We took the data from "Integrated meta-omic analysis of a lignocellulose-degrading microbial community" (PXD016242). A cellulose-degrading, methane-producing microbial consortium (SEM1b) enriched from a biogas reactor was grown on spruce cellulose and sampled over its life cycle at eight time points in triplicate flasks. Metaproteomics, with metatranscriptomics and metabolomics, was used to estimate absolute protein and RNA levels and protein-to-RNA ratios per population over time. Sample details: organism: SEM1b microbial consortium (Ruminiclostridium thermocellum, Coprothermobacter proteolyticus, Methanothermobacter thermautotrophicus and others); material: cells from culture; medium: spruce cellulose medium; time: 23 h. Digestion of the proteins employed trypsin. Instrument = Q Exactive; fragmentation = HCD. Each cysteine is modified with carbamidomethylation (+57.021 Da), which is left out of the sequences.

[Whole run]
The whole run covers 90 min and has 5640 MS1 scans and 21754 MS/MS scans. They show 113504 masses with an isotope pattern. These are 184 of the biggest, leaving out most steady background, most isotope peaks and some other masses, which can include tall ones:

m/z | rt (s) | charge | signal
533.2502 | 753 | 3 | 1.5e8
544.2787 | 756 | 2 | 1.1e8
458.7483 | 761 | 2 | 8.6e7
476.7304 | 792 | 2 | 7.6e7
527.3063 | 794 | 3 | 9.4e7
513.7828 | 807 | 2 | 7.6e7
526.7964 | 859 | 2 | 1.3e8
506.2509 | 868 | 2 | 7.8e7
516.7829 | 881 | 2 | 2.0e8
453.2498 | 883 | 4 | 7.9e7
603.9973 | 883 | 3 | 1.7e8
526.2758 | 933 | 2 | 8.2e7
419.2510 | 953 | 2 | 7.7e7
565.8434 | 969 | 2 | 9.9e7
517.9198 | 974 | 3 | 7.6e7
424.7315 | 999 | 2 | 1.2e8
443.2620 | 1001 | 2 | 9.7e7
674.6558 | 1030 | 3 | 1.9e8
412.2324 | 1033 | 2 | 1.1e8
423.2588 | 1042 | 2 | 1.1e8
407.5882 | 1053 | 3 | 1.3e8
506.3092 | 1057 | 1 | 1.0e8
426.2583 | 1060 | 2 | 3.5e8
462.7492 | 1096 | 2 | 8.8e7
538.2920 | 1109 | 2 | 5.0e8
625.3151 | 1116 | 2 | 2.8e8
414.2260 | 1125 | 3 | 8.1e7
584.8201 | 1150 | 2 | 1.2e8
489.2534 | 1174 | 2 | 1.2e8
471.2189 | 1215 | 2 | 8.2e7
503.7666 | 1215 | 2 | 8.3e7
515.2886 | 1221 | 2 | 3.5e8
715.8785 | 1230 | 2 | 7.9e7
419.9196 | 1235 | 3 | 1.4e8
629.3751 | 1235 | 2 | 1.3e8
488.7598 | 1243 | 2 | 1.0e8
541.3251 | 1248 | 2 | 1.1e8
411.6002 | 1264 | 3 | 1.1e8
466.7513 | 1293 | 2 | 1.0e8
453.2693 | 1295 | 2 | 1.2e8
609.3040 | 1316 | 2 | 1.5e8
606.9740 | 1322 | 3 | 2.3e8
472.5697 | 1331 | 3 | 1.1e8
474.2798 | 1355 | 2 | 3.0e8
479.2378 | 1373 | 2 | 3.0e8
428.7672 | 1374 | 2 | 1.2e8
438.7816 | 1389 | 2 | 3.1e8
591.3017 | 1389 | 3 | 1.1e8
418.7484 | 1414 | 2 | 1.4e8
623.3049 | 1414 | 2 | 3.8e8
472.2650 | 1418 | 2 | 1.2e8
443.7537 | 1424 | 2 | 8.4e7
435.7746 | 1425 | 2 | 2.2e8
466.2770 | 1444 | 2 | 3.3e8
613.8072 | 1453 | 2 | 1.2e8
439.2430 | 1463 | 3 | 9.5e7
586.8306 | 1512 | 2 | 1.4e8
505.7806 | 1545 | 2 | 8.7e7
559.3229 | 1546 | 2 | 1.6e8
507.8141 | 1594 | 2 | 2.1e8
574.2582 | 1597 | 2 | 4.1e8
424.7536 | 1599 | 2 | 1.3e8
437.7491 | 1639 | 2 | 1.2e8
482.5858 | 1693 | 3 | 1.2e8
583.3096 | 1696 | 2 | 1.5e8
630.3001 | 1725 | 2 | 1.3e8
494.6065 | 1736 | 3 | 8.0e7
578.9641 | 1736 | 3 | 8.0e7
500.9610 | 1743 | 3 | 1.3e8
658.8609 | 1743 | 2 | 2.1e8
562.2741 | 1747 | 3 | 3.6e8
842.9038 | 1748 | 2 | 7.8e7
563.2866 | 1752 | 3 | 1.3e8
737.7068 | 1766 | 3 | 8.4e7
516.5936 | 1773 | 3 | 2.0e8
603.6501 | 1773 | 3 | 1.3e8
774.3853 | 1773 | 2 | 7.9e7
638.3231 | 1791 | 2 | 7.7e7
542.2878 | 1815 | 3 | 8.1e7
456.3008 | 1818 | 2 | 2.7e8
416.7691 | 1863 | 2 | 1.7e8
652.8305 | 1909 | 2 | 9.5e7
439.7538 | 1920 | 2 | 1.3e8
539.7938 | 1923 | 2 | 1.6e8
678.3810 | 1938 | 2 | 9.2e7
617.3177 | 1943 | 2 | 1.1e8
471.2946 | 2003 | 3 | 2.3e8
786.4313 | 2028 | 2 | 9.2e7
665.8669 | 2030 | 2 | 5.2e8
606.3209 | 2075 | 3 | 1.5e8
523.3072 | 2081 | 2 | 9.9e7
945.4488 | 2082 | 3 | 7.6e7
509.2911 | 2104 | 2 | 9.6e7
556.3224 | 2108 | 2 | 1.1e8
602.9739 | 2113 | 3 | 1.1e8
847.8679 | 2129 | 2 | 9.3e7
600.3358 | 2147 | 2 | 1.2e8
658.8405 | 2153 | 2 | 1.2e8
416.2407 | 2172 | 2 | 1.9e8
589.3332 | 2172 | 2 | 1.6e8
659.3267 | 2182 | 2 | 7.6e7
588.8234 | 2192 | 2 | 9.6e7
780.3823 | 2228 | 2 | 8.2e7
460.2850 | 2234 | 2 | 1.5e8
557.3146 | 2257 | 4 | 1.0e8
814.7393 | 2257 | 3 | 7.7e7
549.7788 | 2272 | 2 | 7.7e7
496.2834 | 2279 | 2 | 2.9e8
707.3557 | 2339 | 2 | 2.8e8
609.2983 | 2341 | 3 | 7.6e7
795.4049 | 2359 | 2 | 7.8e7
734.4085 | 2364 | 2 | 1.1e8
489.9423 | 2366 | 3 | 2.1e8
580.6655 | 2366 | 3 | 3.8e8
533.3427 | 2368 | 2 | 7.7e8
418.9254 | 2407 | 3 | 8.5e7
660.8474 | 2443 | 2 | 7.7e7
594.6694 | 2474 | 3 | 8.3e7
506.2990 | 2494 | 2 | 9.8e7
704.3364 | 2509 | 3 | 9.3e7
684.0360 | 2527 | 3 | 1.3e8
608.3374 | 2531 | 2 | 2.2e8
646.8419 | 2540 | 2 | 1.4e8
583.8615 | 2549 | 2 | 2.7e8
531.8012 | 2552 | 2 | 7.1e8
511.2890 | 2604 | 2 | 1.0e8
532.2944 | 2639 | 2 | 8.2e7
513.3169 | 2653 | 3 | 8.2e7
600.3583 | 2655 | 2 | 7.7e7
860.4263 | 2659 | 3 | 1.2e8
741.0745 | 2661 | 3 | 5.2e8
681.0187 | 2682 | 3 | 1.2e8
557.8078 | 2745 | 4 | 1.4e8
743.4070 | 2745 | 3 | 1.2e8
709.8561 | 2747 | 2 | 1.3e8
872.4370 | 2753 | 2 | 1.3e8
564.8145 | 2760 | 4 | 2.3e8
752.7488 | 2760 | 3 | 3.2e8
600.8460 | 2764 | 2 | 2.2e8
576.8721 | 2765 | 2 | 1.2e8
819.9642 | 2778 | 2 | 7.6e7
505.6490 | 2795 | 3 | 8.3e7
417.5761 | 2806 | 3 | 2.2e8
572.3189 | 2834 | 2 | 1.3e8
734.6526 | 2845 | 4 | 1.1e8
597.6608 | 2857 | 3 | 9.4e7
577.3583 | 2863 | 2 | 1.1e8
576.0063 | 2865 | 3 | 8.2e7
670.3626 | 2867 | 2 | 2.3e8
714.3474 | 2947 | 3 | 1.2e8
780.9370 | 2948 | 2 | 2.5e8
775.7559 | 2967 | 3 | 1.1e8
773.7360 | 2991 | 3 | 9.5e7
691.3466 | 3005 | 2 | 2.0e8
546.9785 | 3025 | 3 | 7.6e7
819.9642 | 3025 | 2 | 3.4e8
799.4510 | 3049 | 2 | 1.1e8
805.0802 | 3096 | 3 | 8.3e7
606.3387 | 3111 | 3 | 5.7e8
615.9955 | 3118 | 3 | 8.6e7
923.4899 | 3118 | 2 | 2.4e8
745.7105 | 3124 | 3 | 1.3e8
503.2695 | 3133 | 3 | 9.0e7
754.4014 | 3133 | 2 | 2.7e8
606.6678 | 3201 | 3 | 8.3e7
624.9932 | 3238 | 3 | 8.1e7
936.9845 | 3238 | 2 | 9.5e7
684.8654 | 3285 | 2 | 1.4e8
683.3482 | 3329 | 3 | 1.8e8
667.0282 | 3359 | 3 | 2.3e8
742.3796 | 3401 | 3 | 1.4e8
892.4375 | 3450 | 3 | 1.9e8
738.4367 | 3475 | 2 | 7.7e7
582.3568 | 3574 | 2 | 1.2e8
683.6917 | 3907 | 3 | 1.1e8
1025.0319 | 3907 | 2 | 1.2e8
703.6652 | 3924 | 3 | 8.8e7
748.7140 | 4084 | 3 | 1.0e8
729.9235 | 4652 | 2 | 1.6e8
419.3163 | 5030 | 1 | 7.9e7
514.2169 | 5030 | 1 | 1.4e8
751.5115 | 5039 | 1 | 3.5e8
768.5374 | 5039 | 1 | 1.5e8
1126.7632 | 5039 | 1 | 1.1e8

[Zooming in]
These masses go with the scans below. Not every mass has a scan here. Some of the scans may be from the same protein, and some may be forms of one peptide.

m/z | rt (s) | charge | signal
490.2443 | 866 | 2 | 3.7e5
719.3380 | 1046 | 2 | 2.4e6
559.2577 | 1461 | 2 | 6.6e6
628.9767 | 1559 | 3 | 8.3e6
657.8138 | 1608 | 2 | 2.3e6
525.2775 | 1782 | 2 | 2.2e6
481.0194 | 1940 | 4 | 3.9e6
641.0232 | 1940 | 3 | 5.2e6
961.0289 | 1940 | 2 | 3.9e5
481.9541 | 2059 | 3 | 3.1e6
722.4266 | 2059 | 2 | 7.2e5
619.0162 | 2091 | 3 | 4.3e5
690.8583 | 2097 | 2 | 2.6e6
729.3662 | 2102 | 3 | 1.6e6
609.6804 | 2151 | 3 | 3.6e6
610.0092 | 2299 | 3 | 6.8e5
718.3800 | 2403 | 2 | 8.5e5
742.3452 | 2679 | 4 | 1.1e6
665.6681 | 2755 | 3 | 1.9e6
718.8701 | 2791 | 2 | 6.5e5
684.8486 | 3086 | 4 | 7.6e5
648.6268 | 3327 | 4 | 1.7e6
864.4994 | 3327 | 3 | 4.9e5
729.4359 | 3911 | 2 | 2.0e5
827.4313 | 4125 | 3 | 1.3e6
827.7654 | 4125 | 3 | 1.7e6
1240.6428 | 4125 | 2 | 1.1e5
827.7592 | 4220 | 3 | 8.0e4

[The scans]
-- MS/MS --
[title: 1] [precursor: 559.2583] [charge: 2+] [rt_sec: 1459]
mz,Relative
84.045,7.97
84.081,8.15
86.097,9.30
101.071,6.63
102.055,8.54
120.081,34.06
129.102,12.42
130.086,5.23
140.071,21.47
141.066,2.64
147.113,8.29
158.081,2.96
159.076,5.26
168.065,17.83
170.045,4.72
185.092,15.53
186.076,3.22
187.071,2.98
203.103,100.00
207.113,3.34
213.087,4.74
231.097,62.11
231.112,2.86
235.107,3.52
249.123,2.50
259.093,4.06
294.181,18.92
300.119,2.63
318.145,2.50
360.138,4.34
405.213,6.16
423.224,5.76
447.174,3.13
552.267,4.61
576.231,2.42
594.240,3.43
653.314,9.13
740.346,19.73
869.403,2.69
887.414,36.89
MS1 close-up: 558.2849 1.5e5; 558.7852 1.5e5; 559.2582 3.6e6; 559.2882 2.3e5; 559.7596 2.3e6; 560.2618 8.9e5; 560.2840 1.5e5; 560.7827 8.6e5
Proposed peptides:
* TEFSTEEFK [almost certain]
Protein: thymidine phosphorylase (pdp, B5Y8P2, Coprothermobacter proteolyticus)
Interpreted peaks: 84.045 (imm. E-H2O), 84.081 (imm. K-NH3), 102.055 (imm. E), 120.081 (imm. F), 129.102 (y1-H2O), 130.086 (y1-NH3), 147.113 (y1), 203.103 (a2), 207.113 (FS-CO internal), 213.087 (b2-H2O), 231.097 (b2), 235.107 (FS internal), 259.093 (EE internal), 294.181 (y2), 360.138 (TEE internal), 405.213 (y3-H2O), 423.224 (y3), 447.174 (STEE internal), 552.267 (y4), 653.314 (y5), 740.346 (y6), 869.403 (y7-H2O), 887.414 (y7)

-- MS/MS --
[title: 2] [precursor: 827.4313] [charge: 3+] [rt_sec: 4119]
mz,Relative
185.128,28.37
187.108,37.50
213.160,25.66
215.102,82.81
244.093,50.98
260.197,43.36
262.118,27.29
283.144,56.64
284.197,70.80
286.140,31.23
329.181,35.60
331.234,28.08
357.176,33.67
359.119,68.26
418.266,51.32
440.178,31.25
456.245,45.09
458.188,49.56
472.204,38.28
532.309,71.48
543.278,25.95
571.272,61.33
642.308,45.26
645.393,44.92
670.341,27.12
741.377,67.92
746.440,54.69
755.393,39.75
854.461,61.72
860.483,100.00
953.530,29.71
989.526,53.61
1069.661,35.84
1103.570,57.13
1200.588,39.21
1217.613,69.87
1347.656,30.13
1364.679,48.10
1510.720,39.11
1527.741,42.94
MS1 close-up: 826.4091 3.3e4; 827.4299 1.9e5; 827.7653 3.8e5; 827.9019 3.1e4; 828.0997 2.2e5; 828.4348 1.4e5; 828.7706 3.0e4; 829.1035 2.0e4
Proposed peptides:
* VDAGDIVALVYFNNENTLNSALK [almost certain]
Protein: thymidine phosphorylase (pdp, B5Y8P2, Coprothermobacter proteolyticus)
Interpreted peaks: 185.128 (AL internal), 187.108 (a2), 213.160 (IV internal), 215.102 (b2), 244.093 (NE internal), 260.197 (y2), 262.118 (FN internal), 284.197 (IVA internal), 286.140 (b3), 329.181 (NTL internal), 331.234 (y3), 357.176 (AGDI internal), 359.119 (DAGD internal), 418.266 (y4), 440.178 (b5-H2O), 458.188 (b5), 532.309 (y5), 543.278 (y10-H2O 2+), 571.272 (b6), 645.393 (y6), 670.341 (b7), 741.377 (b8), 746.440 (y7), 854.461 (b9), 860.483 (y8), 953.530 (b10), 989.526 (y9), 1103.570 (y10), 1200.588 (y11-NH3), 1217.613 (y11), 1347.656 (y12-NH3), 1364.679 (y12), 1510.720 (y13-NH3), 1527.741 (y13)

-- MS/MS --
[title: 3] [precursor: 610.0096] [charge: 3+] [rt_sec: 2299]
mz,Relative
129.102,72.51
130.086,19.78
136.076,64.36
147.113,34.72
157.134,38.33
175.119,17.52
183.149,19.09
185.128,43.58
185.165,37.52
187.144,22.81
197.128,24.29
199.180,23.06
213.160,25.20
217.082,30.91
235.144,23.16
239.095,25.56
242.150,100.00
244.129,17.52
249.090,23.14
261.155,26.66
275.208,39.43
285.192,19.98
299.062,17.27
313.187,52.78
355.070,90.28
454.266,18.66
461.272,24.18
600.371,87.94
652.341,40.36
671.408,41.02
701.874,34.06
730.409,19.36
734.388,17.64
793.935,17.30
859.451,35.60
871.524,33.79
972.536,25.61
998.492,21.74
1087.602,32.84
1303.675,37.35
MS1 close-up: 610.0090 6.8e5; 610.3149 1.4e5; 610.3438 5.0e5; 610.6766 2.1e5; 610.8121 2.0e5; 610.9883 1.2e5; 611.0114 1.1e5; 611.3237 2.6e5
Proposed peptides:
* AGLAIVSQ(deam)SESLAPLDKK [almost certain]
Protein: thymidine phosphorylase (pdp, B5Y8P2, Coprothermobacter proteolyticus)
Interpreted peaks: 129.102 (y1-H2O), 130.086 (y1-NH3), 147.113 (y1), 157.134 (LA-CO internal), 185.128 (LA internal), 185.165 (IV-CO internal), 213.160 (IV internal), 217.082 (SQ(deam) internal), 242.150 (b3), 244.129 (DK internal), 275.208 (y2), 285.192 (a4), 313.187 (b4), 454.266 (PLDK internal), 600.371 (y5), 652.341 (y12 2+), 671.408 (y6), 701.874 (y13 2+), 793.935 (y15 2+), 871.524 (y8), 1087.602 (y10), 1303.675 (y12)

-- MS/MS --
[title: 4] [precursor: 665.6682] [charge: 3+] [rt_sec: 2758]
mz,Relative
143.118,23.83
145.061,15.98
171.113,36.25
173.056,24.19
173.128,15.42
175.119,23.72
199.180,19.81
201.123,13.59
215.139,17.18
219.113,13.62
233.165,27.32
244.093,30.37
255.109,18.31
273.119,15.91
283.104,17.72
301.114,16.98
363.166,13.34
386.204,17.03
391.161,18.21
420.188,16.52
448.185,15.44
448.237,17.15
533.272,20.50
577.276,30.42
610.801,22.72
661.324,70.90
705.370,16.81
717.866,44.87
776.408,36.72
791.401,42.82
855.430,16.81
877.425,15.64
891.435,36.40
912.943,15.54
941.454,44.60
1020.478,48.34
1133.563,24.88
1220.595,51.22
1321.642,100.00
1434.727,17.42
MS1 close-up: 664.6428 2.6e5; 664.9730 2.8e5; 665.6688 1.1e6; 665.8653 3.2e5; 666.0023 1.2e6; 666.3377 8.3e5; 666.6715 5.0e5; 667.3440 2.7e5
Proposed peptides:
* LGN(deam)GAFITSLEDAKELCR [almost certain]
Protein: thymidine phosphorylase (pdp, B5Y8P2, Coprothermobacter proteolyticus)
Interpreted peaks: 143.118 (a2), 145.061 (GN(deam)-CO internal), 171.113 (b2), 173.056 (GN(deam) internal), 173.128 (SL-CO internal), 175.119 (y1), 201.123 (SL internal), 215.139 (IT internal), 219.113 (AF internal), 244.093 (N(deam)GA internal), 301.114 (GN(deam)GA internal), 391.161 (N(deam)GAF internal), 448.237 (y3), 577.276 (y4), 610.801 (y10 2+), 661.324 (y11 2+), 705.370 (y5), 717.866 (y12 2+), 776.408 (y6), 791.401 (y13 2+), 855.430 (y15 2+), 891.435 (y7), 912.943 (y16 2+), 941.454 (y17 2+), 1020.478 (y8), 1133.563 (y9), 1220.595 (y10), 1321.642 (y11), 1434.727 (y12)

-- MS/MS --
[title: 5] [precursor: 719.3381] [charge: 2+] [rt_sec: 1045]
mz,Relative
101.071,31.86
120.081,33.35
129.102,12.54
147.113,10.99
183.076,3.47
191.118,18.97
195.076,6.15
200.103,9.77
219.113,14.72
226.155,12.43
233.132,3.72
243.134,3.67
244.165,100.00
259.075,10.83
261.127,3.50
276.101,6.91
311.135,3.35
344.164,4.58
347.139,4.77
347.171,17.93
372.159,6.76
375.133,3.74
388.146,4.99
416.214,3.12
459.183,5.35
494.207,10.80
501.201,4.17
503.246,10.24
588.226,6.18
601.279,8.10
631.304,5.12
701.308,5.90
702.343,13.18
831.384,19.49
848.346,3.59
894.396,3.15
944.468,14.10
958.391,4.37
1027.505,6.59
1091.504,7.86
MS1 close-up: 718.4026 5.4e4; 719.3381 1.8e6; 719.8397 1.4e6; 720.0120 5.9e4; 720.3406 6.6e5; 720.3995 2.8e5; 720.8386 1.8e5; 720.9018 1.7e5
Proposed peptides:
* FAQM(ox)IEAQSGDPK [almost certain]
Protein: thymidine phosphorylase (pdp, B5Y8P2, Coprothermobacter proteolyticus)
Interpreted peaks: 101.071 (imm. Q), 120.081 (imm. F), 129.102 (y1-H2O), 147.113 (y1), 191.118 (a2), 200.103 (AQ internal), 219.113 (b2), 226.155 (y2-H2O), 233.132 (M(ox)I-CO internal), 243.134 (IE internal), 244.165 (y2), 261.127 (M(ox)I internal), 276.101 (QM(ox) internal), 347.139 (AQM(ox) internal), 347.171 (b3), 388.146 (QSGD internal), 416.214 (y4), 494.207 (b4), 503.246 (y5), 601.279 (y11-H2O 2+), 631.304 (y6), 702.343 (y7), 831.384 (y8), 944.468 (y9), 1027.505 (y10-CH4SO), 1091.504 (y10)

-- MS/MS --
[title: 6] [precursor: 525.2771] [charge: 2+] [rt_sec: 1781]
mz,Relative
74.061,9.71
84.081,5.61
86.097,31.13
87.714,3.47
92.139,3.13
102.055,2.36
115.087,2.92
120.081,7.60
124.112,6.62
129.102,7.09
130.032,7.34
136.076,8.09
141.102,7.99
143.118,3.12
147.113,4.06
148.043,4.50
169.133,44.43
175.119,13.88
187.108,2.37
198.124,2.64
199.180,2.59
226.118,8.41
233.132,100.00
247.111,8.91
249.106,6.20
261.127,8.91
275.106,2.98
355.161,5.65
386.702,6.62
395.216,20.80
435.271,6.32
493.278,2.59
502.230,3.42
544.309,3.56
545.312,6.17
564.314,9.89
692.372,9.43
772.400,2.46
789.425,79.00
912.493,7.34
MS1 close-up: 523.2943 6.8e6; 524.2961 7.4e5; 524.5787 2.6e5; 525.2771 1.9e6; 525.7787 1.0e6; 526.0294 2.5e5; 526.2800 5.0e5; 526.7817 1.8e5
Proposed peptides:
* M(ox)LPQEFIR [almost certain]
Protein: thymidine phosphorylase (pdp, B5Y8P2, Coprothermobacter proteolyticus)
Interpreted peaks: 86.097 (imm. L/I), 102.055 (imm. E), 120.081 (imm. F), 175.119 (y1), 198.124 (PQ-CO internal), 226.118 (PQ internal), 233.132 (a2), 261.127 (b2), 355.161 (PQE internal), 386.702 (y6-NH3 2+), 395.216 (y6 2+), 435.271 (y3), 493.278 (precursor-CH4SO 2+), 502.230 (PQEF internal), 564.314 (y4), 692.372 (y5), 772.400 (y6-NH3), 789.425 (y6)

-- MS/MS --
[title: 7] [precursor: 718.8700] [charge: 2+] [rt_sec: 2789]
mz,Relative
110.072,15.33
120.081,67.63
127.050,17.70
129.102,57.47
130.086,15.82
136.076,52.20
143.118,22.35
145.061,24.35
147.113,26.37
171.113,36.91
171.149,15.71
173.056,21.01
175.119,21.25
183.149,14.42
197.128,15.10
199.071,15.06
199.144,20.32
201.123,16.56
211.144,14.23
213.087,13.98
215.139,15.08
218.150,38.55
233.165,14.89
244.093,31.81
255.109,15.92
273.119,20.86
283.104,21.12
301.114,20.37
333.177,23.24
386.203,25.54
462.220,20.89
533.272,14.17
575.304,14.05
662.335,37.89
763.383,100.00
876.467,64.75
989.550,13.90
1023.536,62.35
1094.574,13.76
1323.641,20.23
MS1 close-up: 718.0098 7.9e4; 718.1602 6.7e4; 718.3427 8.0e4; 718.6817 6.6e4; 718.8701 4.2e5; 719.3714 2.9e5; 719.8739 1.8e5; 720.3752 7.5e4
Against scan 4, the neutral mass is about 558.26 Da lighter. Recurring here: scan 4's b2. Moved by the same mass: scan 4's y5 to 147.113 (y1 here), y6 to 218.150 (y2 here), y7 to 333.177 (y3 here), y8 to 462.220 (y4 here), y9 to 575.304 (y5 here).
Proposed peptides:
* LGN(deam)GAFITSLEDAK [almost certain]
Protein: thymidine phosphorylase (pdp, B5Y8P2, Coprothermobacter proteolyticus)
Interpreted peaks: 120.081 (imm. F), 129.102 (y1-H2O), 130.086 (y1-NH3), 143.118 (a2), 145.061 (GN(deam)-CO internal), 147.113 (y1), 171.113 (b2), 173.056 (GN(deam) internal), 197.128 (IT-H2O internal), 201.123 (y2-NH3), 215.139 (IT internal), 218.150 (y2), 244.093 (N(deam)GA internal), 301.114 (GN(deam)GA internal), 333.177 (y3), 462.220 (y4), 575.304 (y5), 662.335 (y6), 763.383 (y7), 876.467 (y8), 1023.536 (y9), 1094.574 (y10), 1323.641 (y13)

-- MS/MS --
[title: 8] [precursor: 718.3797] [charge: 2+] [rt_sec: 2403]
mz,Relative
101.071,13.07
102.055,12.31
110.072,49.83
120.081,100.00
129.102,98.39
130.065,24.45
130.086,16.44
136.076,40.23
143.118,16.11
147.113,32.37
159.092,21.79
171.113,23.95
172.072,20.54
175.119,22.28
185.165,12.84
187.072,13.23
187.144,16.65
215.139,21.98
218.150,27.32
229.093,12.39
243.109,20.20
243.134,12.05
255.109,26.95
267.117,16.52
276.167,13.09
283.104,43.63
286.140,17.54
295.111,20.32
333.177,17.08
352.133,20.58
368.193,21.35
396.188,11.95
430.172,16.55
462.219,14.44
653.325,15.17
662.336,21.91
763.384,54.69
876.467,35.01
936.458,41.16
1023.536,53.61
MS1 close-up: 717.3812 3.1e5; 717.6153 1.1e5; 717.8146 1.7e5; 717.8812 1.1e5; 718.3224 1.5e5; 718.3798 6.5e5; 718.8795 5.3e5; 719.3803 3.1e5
Against scan 7, this peptide measures about 0.98 Da lighter. Shared peaks include that scan's y1, y2, y3, y4, y6, y7, y8 and y9.
Proposed peptides:
* LGNGAFITSLEDAK [almost certain]
Protein: thymidine phosphorylase (pdp, B5Y8P2, Coprothermobacter proteolyticus)
Interpreted peaks: 102.055 (imm. E), 120.081 (imm. F), 129.102 (y1-H2O), 130.086 (y1-NH3), 143.118 (a2), 147.113 (y1), 171.113 (b2), 172.072 (GN internal), 187.072 (DA internal), 187.144 (IT-CO internal), 215.139 (IT internal), 218.150 (y2), 229.093 (GNG internal), 243.109 (NGA internal), 243.134 (LE internal), 333.177 (y3), 396.188 (b5-NH3), 462.219 (y4), 653.325 (y13-NH3 2+), 662.336 (y6), 763.384 (y7), 876.467 (y8), 1023.536 (y9)

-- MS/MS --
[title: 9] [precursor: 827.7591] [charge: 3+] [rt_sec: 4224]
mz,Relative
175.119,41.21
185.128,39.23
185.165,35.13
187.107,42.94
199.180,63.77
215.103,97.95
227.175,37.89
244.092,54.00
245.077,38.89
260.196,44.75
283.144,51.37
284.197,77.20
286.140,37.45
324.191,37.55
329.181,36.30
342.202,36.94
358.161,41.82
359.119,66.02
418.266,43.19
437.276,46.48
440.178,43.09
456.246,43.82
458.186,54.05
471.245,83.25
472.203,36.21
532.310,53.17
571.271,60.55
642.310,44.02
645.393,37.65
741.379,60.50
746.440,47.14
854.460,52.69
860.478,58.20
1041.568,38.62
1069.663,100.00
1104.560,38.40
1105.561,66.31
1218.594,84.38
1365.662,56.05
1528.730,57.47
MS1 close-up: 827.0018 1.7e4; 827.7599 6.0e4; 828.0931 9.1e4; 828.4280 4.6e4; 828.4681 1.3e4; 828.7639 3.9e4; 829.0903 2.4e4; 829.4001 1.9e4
Compared with scan 2, this peptide measures about 0.98 Da heavier. Recurring here: scan 2's b8, b9, y2, y4, y5, y6, y7 and y8. Shifted by that mass: that scan's y10 to 1104.560, y11 to 1218.594, y12 to 1365.662, y13 to 1528.730.
Proposed peptides:
* VDAGDIVALVYFNN(deam)ENTLNSALK [more likely than not]
* VDAGDIVALVYFN(deam)NENTLNSALK [less likely]
* VDAGDIVALVYFNNEN(deam)TLNSALK [less likely]
These differ only in where the modification sits.
Protein: thymidine phosphorylase (pdp, B5Y8P2, Coprothermobacter proteolyticus)
Interpreted peaks under the best match: 185.128 (AL internal), 187.107 (a2), 215.103 (b2), 244.092 (EN internal), 245.077 (N(deam)E internal), 260.196 (y2), 284.197 (IVA internal), 286.140 (b3), 329.181 (NTL internal), 359.119 (NN(deam)E internal), 418.266 (y4), 440.178 (b5-H2O), 458.186 (b5), 532.310 (y5), 571.271 (b6), 645.393 (y6), 741.379 (b8), 746.440 (y7), 854.460 (b9), 860.478 (y8), 1104.560 (y10), 1218.594 (y11), 1365.662 (y12), 1528.730 (y13)

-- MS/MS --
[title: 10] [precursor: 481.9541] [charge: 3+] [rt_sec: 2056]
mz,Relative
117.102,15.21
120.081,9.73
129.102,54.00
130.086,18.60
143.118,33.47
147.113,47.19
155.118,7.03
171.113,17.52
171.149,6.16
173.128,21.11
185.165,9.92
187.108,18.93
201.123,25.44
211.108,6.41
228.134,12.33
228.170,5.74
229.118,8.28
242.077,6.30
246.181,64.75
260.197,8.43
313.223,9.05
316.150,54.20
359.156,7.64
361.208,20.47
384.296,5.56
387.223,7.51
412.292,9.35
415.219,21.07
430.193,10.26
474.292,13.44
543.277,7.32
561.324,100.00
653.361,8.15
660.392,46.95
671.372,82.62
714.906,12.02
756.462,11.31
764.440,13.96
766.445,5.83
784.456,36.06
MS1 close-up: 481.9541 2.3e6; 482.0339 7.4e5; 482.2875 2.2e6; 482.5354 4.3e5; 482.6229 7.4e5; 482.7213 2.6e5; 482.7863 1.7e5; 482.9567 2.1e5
Proposed peptides:
* KIAVGSDLVSLDVK [almost certain]
Protein: thymidine phosphorylase (pdp, B5Y8P2, Coprothermobacter proteolyticus)
Interpreted peaks: 129.102 (y1-H2O), 130.086 (y1-NH3), 143.118 (AV-CO internal), 147.113 (y1), 171.113 (AV internal), 173.128 (SL-CO internal), 187.108 (VS internal), 201.123 (SL internal), 228.134 (AVG internal), 228.170 (y2-H2O), 229.118 (DL internal), 246.181 (y2), 313.223 (b3), 316.150 (SDL internal), 359.156 (VGSD internal), 361.208 (y3), 384.296 (a4), 412.292 (b4), 415.219 (SDLV internal), 474.292 (y4), 561.324 (y5), 653.361 (b7-H2O), 660.392 (y6), 671.372 (b7), 756.462 (a8), 766.445 (b8-H2O), 784.456 (b8)

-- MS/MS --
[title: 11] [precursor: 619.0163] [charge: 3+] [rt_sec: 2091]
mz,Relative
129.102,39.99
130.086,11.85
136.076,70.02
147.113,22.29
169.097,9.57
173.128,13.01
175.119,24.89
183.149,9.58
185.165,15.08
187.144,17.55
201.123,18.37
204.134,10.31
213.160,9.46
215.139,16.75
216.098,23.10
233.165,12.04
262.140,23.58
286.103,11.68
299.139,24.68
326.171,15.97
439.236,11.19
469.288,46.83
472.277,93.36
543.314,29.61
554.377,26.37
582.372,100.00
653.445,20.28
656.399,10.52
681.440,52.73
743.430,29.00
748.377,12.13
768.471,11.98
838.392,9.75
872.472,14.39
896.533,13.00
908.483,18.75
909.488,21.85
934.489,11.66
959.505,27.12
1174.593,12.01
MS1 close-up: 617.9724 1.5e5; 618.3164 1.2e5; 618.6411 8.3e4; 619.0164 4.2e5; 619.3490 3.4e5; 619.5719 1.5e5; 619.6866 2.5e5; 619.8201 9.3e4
Proposed peptides:
* RAGLAIVSQSESLAPLDK [almost certain]
Protein: thymidine phosphorylase (pdp, B5Y8P2, Coprothermobacter proteolyticus)
Interpreted peaks: 129.102 (y1-H2O), 130.086 (y1-NH3), 147.113 (y1), 169.097 (AP internal), 173.128 (SL-CO internal), 185.165 (IV-CO internal), 201.123 (SL internal), 213.160 (IV internal), 216.098 (SQ internal), 262.140 (y2), 326.171 (PLD internal), 469.288 (b5), 472.277 (y4), 543.314 (y5), 554.377 (a6), 582.372 (b6), 653.445 (a7), 656.399 (y6), 681.440 (b7), 743.430 (y7), 768.471 (b8), 872.472 (y8), 896.533 (b9), 959.505 (y9), 1174.593 (y11)

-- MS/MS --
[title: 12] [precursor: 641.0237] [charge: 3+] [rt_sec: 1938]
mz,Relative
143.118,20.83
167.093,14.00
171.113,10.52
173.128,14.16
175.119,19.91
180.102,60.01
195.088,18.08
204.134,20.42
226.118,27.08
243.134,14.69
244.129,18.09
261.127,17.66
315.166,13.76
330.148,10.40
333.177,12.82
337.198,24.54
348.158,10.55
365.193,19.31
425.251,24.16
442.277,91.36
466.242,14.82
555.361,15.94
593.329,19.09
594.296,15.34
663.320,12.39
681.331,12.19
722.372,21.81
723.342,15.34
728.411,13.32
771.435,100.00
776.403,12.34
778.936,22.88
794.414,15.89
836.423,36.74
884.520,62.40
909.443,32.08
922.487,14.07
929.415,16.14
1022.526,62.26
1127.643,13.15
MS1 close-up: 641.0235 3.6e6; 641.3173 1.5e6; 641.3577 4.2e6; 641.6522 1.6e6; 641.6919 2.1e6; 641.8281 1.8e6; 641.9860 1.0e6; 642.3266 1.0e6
Proposed peptides:
* GLGHTGGTIDKLESIPGLR [almost certain]
Protein: thymidine phosphorylase (pdp, B5Y8P2, Coprothermobacter proteolyticus)
Interpreted peaks: 143.118 (a2), 167.093 (GH-CO internal), 171.113 (b2), 175.119 (y1), 195.088 (GH internal), 243.134 (LE internal), 244.129 (DK internal), 337.198 (a4), 365.193 (b4), 425.251 (y4-NH3), 442.277 (y4), 466.242 (b5), 555.361 (y5), 663.320 (b8-H2O), 681.331 (b8), 728.411 (y14 2+), 771.435 (y7), 776.403 (b9-H2O), 778.936 (y15 2+), 794.414 (b9), 884.520 (y8), 909.443 (b10), 1127.643 (y10)

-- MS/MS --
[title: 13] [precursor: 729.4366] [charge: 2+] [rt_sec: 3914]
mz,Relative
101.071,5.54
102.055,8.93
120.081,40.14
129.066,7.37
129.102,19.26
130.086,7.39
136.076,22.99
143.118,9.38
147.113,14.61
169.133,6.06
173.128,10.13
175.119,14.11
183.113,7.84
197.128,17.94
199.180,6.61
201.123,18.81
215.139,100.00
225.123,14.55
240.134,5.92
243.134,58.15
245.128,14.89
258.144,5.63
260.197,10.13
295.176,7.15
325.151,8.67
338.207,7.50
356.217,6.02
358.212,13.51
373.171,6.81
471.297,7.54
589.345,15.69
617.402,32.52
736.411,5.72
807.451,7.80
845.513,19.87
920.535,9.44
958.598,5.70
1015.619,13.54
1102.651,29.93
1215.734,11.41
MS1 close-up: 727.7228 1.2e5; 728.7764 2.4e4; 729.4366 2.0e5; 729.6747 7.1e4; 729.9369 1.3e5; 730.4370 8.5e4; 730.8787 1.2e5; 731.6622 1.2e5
Proposed peptides:
* EIISAVDLPFILK [almost certain]
Protein: L-lactate oxidase (TEPIRE1_1937, F4LXJ9, Tepidanaerobacter acetatoxydans)
Interpreted peaks: 102.055 (a1), 120.081 (imm. F), 129.102 (y1-H2O), 130.086 (y1-NH3), 147.113 (y1), 173.128 (IS-CO internal), 183.113 (IS-H2O internal), 201.123 (IS internal), 215.139 (a2), 225.123 (b2-H2O), 240.134 (SAV-H2O internal), 243.134 (b2), 245.128 (PF internal), 258.144 (SAV internal), 260.197 (y2), 338.207 (b3-H2O), 356.217 (b3), 358.212 (LPF internal), 373.171 (SAVD internal), 471.297 (LPFI internal), 617.402 (y5), 845.513 (y7), 1015.619 (y9), 1102.651 (y10), 1215.734 (y11)

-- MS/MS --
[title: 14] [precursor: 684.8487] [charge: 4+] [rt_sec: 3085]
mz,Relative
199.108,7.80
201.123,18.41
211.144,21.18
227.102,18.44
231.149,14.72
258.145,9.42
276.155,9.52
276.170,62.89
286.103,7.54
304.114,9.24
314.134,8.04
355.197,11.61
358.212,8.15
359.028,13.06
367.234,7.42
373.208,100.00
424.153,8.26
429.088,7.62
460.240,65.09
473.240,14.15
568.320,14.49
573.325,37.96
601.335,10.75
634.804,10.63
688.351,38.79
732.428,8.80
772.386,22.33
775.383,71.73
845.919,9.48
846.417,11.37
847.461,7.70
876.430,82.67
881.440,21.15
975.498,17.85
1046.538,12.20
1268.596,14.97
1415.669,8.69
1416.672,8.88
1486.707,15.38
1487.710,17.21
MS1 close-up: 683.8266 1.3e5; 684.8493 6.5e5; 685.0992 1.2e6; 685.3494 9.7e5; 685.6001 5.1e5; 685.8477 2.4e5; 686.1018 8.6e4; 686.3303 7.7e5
Proposed peptides: unknown

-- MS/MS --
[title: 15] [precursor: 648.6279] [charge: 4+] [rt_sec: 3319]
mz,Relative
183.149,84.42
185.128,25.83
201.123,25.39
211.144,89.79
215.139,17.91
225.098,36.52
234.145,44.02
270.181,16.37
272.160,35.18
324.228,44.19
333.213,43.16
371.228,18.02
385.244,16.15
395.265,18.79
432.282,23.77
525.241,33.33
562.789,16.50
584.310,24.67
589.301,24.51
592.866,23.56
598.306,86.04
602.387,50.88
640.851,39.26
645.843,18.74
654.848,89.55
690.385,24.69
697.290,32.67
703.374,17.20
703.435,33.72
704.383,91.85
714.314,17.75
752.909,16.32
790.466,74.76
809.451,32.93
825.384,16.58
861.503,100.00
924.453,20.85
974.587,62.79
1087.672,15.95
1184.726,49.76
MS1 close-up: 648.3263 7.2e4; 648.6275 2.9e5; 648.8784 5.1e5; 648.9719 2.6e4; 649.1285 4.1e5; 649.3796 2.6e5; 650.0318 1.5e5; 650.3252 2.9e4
Proposed peptides:
* HSSGGVGDKVSLAIVPLLASTGLVVSK [almost certain]
Protein: thymidine phosphorylase (pdp, B5Y8P2, Coprothermobacter proteolyticus)
Interpreted peaks: 183.149 (PL-CO internal), 185.128 (LA internal), 201.123 (SL internal), 211.144 (PL internal), 225.098 (b2), 234.145 (y2), 270.181 (GLV internal), 272.160 (SLA internal), 324.228 (PLL internal), 333.213 (y3), 371.228 (VSLA internal), 385.244 (SLAI internal), 395.265 (PLLA internal), 432.282 (y4), 525.241 (b6), 562.789 (b12 2+), 589.301 (b13-H2O 2+), 592.866 (y12 2+), 598.306 (b13 2+), 602.387 (y6), 645.843 (b14-H2O 2+), 654.848 (b14 2+), 697.290 (b8), 703.435 (y7), 704.383 (b15 2+), 752.909 (b16 2+), 790.466 (y8), 809.451 (b17 2+), 825.384 (b9), 861.503 (y9), 924.453 (b10), 974.587 (y10), 1087.672 (y11), 1184.726 (y12)

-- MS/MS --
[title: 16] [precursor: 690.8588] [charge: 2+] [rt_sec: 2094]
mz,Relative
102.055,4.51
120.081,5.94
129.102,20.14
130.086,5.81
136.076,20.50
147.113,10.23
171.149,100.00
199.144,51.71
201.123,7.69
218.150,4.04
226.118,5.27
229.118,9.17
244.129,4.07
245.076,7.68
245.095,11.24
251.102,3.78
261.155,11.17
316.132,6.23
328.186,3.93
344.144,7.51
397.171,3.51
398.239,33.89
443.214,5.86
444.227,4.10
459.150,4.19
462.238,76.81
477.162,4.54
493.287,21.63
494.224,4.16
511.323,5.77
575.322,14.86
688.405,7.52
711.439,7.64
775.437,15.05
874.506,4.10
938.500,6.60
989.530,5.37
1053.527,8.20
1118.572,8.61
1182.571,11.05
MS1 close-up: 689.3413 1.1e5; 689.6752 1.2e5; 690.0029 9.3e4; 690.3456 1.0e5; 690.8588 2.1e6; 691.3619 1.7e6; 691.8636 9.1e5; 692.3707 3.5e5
Proposed peptides:
* VVEDYSLLPM(ox)AK [almost certain]
Protein: thymidine phosphorylase (pdp, B5Y8P2, Coprothermobacter proteolyticus)
Interpreted peaks: 102.055 (imm. E), 129.102 (y1-H2O), 130.086 (y1-NH3), 136.076 (imm. Y), 147.113 (y1), 171.149 (a2), 199.144 (b2), 201.123 (y2-NH3), 218.150 (y2), 229.118 (VE internal), 245.076 (ED internal), 245.095 (PM(ox) internal), 251.102 (YS internal), 316.132 (PM(ox)A internal), 328.186 (b3), 344.144 (VED internal), 398.239 (y4-CH4SO), 443.214 (b4), 444.227 (y4-H2O), 462.238 (y4), 511.323 (y5-CH4SO), 575.322 (y5), 688.405 (y6), 711.439 (y7-CH4SO), 775.437 (y7), 874.506 (y8-CH4SO), 938.500 (y8), 989.530 (y9-CH4SO), 1053.527 (y9), 1118.572 (y10-CH4SO), 1182.571 (y10)

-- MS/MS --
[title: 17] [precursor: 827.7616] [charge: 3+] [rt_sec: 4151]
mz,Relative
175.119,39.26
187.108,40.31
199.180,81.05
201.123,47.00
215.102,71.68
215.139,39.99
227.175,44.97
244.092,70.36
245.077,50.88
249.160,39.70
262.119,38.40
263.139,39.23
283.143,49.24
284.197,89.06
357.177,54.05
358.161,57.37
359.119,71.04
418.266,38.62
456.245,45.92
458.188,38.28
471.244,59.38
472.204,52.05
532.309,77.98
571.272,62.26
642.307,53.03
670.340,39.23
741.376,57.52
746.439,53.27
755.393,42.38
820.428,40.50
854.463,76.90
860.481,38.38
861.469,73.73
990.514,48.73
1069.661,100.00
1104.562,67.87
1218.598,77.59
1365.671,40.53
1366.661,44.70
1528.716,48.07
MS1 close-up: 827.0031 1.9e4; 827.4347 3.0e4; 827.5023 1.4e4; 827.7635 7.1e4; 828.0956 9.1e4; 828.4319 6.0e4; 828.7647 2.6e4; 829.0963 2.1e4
Relative to scan 2, this peptide measures about 0.99 Da heavier. Recurring here: that scan's b5, b6, b7, b8, b9, y4, y5 and y7. Moved by the same mass: scan 2's y8 to 861.469, y9 to 990.514, y10 to 1104.562, y11 to 1218.598, y12 to 1365.671.
Proposed peptides:
* VDAGDIVALVYFNNEN(deam)TLNSALK [highly likely]
Protein: thymidine phosphorylase (pdp, B5Y8P2, Coprothermobacter proteolyticus)
Interpreted peaks: 187.108 (a2), 201.123 (y4-NH3 2+), 215.102 (b2), 215.139 (TL internal), 244.092 (NE internal), 245.077 (EN(deam) internal), 262.119 (FN internal), 263.139 (VY internal), 284.197 (IVA internal), 357.177 (AGDI internal), 359.119 (NEN(deam) internal), 418.266 (y4), 458.188 (b5), 532.309 (y5), 571.272 (b6), 670.340 (b7), 741.376 (b8), 746.439 (y7), 854.463 (b9), 861.469 (y8), 990.514 (y9), 1104.562 (y10), 1218.598 (y11), 1365.671 (y12), 1528.716 (y13)

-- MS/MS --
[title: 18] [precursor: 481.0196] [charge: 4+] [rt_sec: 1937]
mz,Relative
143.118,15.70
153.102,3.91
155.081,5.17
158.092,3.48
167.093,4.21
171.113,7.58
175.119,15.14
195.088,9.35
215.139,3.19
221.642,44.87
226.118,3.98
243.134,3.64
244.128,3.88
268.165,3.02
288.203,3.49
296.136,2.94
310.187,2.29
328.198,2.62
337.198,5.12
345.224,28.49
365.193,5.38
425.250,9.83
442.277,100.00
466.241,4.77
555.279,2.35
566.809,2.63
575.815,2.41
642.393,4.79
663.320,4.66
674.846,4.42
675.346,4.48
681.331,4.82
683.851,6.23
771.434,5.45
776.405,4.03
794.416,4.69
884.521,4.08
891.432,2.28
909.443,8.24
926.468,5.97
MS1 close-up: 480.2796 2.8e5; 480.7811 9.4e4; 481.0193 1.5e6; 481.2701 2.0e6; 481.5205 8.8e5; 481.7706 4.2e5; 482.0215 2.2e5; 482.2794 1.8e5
Same neutral mass as scan 12, in a different charge state and at about the same time. Shared peaks include scan 12's b5, b8, b9, b10, y1, y4, y7 and y8.
Proposed peptides:
* GLGHTGGTIDKLESIPGLR [almost certain]
Protein: thymidine phosphorylase (pdp, B5Y8P2, Coprothermobacter proteolyticus)
Interpreted peaks: 143.118 (a2), 153.102 (b2-H2O), 155.081 (PG internal), 158.092 (y1-NH3), 167.093 (GH-CO internal), 171.113 (b2), 175.119 (y1), 195.088 (GH internal), 215.139 (TI internal), 221.642 (y4 2+), 243.134 (LE internal), 244.128 (DK internal), 268.165 (IPG internal), 288.203 (y2), 296.136 (GHT internal), 328.198 (y3-NH3), 337.198 (a4), 345.224 (y3), 365.193 (b4), 425.250 (y4-NH3), 442.277 (y4), 466.241 (b5), 566.809 (b12-H2O 2+), 575.815 (b12 2+), 642.393 (y6), 663.320 (b8-H2O), 674.846 (b14-H2O 2+), 675.346 (b14-H2O 2+ M+1), 681.331 (b8), 683.851 (b14 2+), 771.434 (y7), 776.405 (b9-H2O), 794.416 (b9), 884.521 (y8), 891.432 (b10-H2O), 909.443 (b10)

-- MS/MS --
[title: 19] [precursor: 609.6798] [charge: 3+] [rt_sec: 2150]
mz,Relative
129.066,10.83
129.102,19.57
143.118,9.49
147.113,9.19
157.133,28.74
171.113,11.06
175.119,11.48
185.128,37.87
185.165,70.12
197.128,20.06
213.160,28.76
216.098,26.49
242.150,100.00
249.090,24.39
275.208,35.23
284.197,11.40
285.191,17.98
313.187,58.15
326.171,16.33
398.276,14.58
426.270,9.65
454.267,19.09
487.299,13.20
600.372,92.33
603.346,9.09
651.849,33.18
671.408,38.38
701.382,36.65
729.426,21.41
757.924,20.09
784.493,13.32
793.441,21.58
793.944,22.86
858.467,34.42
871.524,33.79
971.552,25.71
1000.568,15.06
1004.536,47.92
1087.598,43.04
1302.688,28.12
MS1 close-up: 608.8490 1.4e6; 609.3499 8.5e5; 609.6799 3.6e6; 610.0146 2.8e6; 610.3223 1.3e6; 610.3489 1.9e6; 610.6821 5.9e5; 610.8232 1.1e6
Against scan 3, the neutral mass is about 0.99 Da lighter. Shared peaks include scan 3's b3, b4, y1, y2, y5, y6, y8 and y10. Moved by the same mass, divided by the ion's charge: scan 3's y12 to 1302.688, y12 2+ to 651.849, y13 2+ to 701.382, y15 2+ to 793.441.
Proposed peptides:
* AGLAIVSQSESLAPLDKK [almost certain]
Protein: thymidine phosphorylase (pdp, B5Y8P2, Coprothermobacter proteolyticus)
Interpreted peaks: 129.066 (b2), 129.102 (y1-H2O), 143.118 (GL-CO internal), 147.113 (y1), 157.133 (LA-CO internal), 171.113 (GL internal), 185.128 (LA internal), 185.165 (IV-CO internal), 213.160 (IV internal), 216.098 (SQ internal), 242.150 (b3), 275.208 (y2), 284.197 (AIV internal), 285.191 (a4), 313.187 (b4), 326.171 (PLD internal), 398.276 (a5), 426.270 (b5), 454.267 (PLDK internal), 600.372 (y5), 651.849 (y12 2+), 671.408 (y6), 701.382 (y13 2+), 757.924 (y14 2+), 784.493 (y7), 793.441 (y15 2+), 793.944 (y15 2+ M+1), 871.524 (y8), 1000.568 (y9), 1087.598 (y10), 1302.688 (y12)
Apparently also in the isolation window: M(ox)TLEEIIQAR/2 at m/z 610.32, with 175.119 (y1), 249.090 (b2), 487.299 (y4), 729.426 (y6), 858.467 (y7), 971.552 (y8)

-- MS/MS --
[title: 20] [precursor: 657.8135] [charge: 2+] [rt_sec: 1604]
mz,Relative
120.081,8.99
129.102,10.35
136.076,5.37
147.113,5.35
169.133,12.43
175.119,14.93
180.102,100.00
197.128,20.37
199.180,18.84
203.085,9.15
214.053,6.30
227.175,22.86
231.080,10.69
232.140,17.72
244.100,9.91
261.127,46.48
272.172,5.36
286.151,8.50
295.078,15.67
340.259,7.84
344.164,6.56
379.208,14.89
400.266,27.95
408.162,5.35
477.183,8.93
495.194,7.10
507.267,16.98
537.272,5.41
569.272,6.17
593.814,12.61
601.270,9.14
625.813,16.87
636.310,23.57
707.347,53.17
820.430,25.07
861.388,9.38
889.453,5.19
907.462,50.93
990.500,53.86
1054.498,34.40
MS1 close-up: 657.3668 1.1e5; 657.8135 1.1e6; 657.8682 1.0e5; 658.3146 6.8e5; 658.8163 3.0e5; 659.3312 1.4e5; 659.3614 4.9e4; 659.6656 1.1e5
Proposed peptides:
* IM(ox)M(ox)SLAEQFGR [almost certain]
Protein: thymidine phosphorylase (pdp, B5Y8P2, Coprothermobacter proteolyticus)
Interpreted peaks: 120.081 (imm. F), 175.119 (y1), 197.128 (b2-CH4SO), 232.140 (y2), 261.127 (b2), 295.078 (M(ox)M(ox) internal), 344.164 (b3-CH4SO), 379.208 (y3), 408.162 (b3), 477.183 (b4-H2O), 495.194 (b4), 507.267 (y4), 569.272 (y10-CH4SO 2+), 601.270 (y10 2+), 625.813 (precursor-CH4SO 2+), 636.310 (y5), 707.347 (y6), 820.430 (y7), 889.453 (y8-H2O), 907.462 (y8), 990.500 (y9-CH4SO), 1054.498 (y9)

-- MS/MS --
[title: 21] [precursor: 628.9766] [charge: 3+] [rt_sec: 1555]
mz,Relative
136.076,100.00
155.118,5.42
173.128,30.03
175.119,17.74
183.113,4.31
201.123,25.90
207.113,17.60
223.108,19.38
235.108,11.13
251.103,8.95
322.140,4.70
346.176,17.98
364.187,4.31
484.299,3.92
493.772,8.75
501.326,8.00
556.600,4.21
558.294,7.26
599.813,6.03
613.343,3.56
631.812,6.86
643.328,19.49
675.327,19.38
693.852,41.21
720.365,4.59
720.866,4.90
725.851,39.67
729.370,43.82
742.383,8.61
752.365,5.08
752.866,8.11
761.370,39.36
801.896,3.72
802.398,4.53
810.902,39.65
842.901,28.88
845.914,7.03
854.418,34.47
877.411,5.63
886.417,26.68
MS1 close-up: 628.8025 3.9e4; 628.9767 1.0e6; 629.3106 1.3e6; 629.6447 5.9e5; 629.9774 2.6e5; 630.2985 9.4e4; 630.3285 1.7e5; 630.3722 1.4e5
Proposed peptides: none found

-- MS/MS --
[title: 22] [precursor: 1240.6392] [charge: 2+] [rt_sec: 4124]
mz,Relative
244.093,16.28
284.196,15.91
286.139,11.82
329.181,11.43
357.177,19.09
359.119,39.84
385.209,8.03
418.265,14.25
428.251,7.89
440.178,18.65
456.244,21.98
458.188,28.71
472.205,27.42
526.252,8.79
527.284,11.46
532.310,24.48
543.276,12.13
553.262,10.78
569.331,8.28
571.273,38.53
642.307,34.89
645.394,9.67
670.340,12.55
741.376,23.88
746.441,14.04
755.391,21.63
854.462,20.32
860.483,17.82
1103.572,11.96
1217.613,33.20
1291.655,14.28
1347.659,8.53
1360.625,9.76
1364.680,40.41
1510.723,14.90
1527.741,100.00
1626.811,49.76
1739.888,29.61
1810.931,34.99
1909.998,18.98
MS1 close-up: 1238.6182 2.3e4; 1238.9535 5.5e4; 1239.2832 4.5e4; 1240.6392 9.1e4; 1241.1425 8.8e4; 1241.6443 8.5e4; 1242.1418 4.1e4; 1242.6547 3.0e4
The same neutral mass as scan 2, in a different charge state and at about the same time. Recurring here: scan 2's y5, y6, y7, y8, y10, y11, y12 and y13.
Proposed peptides:
* VDAGDIVALVYFNNENTLNSALK [almost certain]
Protein: thymidine phosphorylase (pdp, B5Y8P2, Coprothermobacter proteolyticus)
Interpreted peaks: 244.093 (NE internal), 284.196 (IVA internal), 286.139 (b3), 329.181 (NTL internal), 357.177 (AGDI internal), 359.119 (DAGD internal), 385.209 (GDIV internal), 418.265 (y4), 440.178 (b5-H2O), 458.188 (b5), 532.310 (y5), 543.276 (a6), 553.262 (b6-H2O), 571.273 (b6), 645.394 (y6), 670.340 (b7), 741.376 (b8), 746.441 (y7), 854.462 (b9), 860.483 (y8), 1103.572 (y10), 1217.613 (y11), 1347.659 (y12-NH3), 1364.680 (y12), 1510.723 (y13-NH3), 1527.741 (y13), 1626.811 (y14), 1739.888 (y15), 1810.931 (y16), 1909.998 (y17)

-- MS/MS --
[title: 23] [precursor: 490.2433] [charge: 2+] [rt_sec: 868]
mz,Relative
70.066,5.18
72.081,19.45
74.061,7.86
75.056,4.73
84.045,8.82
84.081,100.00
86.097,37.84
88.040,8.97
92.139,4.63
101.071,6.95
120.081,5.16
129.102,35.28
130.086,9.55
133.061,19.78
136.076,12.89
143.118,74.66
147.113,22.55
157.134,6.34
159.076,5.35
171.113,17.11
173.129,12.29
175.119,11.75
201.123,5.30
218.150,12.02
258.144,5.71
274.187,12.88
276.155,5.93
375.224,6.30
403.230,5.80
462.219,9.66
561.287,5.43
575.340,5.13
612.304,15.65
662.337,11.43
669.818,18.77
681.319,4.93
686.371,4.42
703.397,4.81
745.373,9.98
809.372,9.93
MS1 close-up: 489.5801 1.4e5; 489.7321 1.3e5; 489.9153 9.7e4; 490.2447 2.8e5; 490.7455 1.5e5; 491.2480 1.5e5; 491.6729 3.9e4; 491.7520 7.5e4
Proposed peptides:
* GIM(ox)TVDEAK [almost certain]
Protein: L-lactate oxidase (TEPIRE1_1937, F4LXJ9, Tepidanaerobacter acetatoxydans)
Interpreted peaks: 72.081 (imm. V), 74.061 (imm. T), 84.045 (imm. E-H2O), 84.081 (imm. K-NH3), 86.097 (imm. L/I), 88.040 (imm. D), 129.102 (y1-H2O), 130.086 (y1-NH3), 143.118 (a2), 147.113 (y1), 171.113 (b2), 201.123 (y2-NH3), 218.150 (y2), 462.219 (y4), 561.287 (y5), 662.337 (y6), 745.373 (y7-CH4SO), 809.372 (y7)

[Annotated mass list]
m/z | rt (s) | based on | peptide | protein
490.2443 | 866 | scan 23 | GIM(ox)TVDEAK | L-lactate oxidase (F4LXJ9)
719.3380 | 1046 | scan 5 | FAQM(ox)IEAQSGDPK | pdp
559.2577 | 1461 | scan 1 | TEFSTEEFK | pdp
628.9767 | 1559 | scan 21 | unlabelled | -
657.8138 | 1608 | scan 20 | IM(ox)M(ox)SLAEQFGR | pdp
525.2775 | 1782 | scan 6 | M(ox)LPQEFIR | pdp
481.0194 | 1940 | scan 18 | GLGHTGGTIDKLESIPGLR | pdp
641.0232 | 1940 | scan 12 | GLGHTGGTIDKLESIPGLR | pdp
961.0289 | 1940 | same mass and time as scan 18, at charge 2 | GLGHTGGTIDKLESIPGLR | pdp
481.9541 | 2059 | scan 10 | KIAVGSDLVSLDVK | pdp
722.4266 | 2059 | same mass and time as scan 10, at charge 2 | KIAVGSDLVSLDVK | pdp
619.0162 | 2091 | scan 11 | RAGLAIVSQSESLAPLDK | pdp
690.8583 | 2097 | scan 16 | VVEDYSLLPM(ox)AK | pdp
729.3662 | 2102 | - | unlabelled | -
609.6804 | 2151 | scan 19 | AGLAIVSQSESLAPLDKK | pdp
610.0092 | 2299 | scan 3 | AGLAIVSQ(deam)SESLAPLDKK | pdp
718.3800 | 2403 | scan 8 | LGNGAFITSLEDAK | pdp
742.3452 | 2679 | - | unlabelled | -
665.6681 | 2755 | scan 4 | LGN(deam)GAFITSLEDAKELCR | pdp
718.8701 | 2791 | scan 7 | LGN(deam)GAFITSLEDAK | pdp
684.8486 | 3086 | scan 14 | unlabelled | -
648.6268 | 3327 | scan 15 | HSSGGVGDKVSLAIVPLLASTGLVVSK | pdp
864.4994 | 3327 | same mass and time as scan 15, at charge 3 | HSSGGVGDKVSLAIVPLLASTGLVVSK | pdp
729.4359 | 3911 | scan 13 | EIISAVDLPFILK | L-lactate oxidase (F4LXJ9)
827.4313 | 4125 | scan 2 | VDAGDIVALVYFNNENTLNSALK | pdp
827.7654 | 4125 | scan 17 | VDAGDIVALVYFNNEN(deam)TLNSALK | pdp
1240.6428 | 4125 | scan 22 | VDAGDIVALVYFNNENTLNSALK | pdp
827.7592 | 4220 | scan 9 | VDAGDIVALVYFNN(deam)ENTLNSALK (site uncertain) | pdp

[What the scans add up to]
- Scans 1, 2, 3, 4, 5, 6, 7, 8, 9, 10, 11, 12, 15, 16, 17, 18, 19, 20 and 22: 13 peptides of thymidine phosphorylase (pdp, B5Y8P2, Coprothermobacter proteolyticus). These scans cover residues 1-8, 82-108, 113-140, 145-163, 188-230, 303-327 and 382-404 of its 429 residues.
- Scans 13 and 23: 2 peptides of L-lactate oxidase (TEPIRE1_1937, F4LXJ9, Tepidanaerobacter acetatoxydans). These scans cover residues 200-221 of its 337 residues.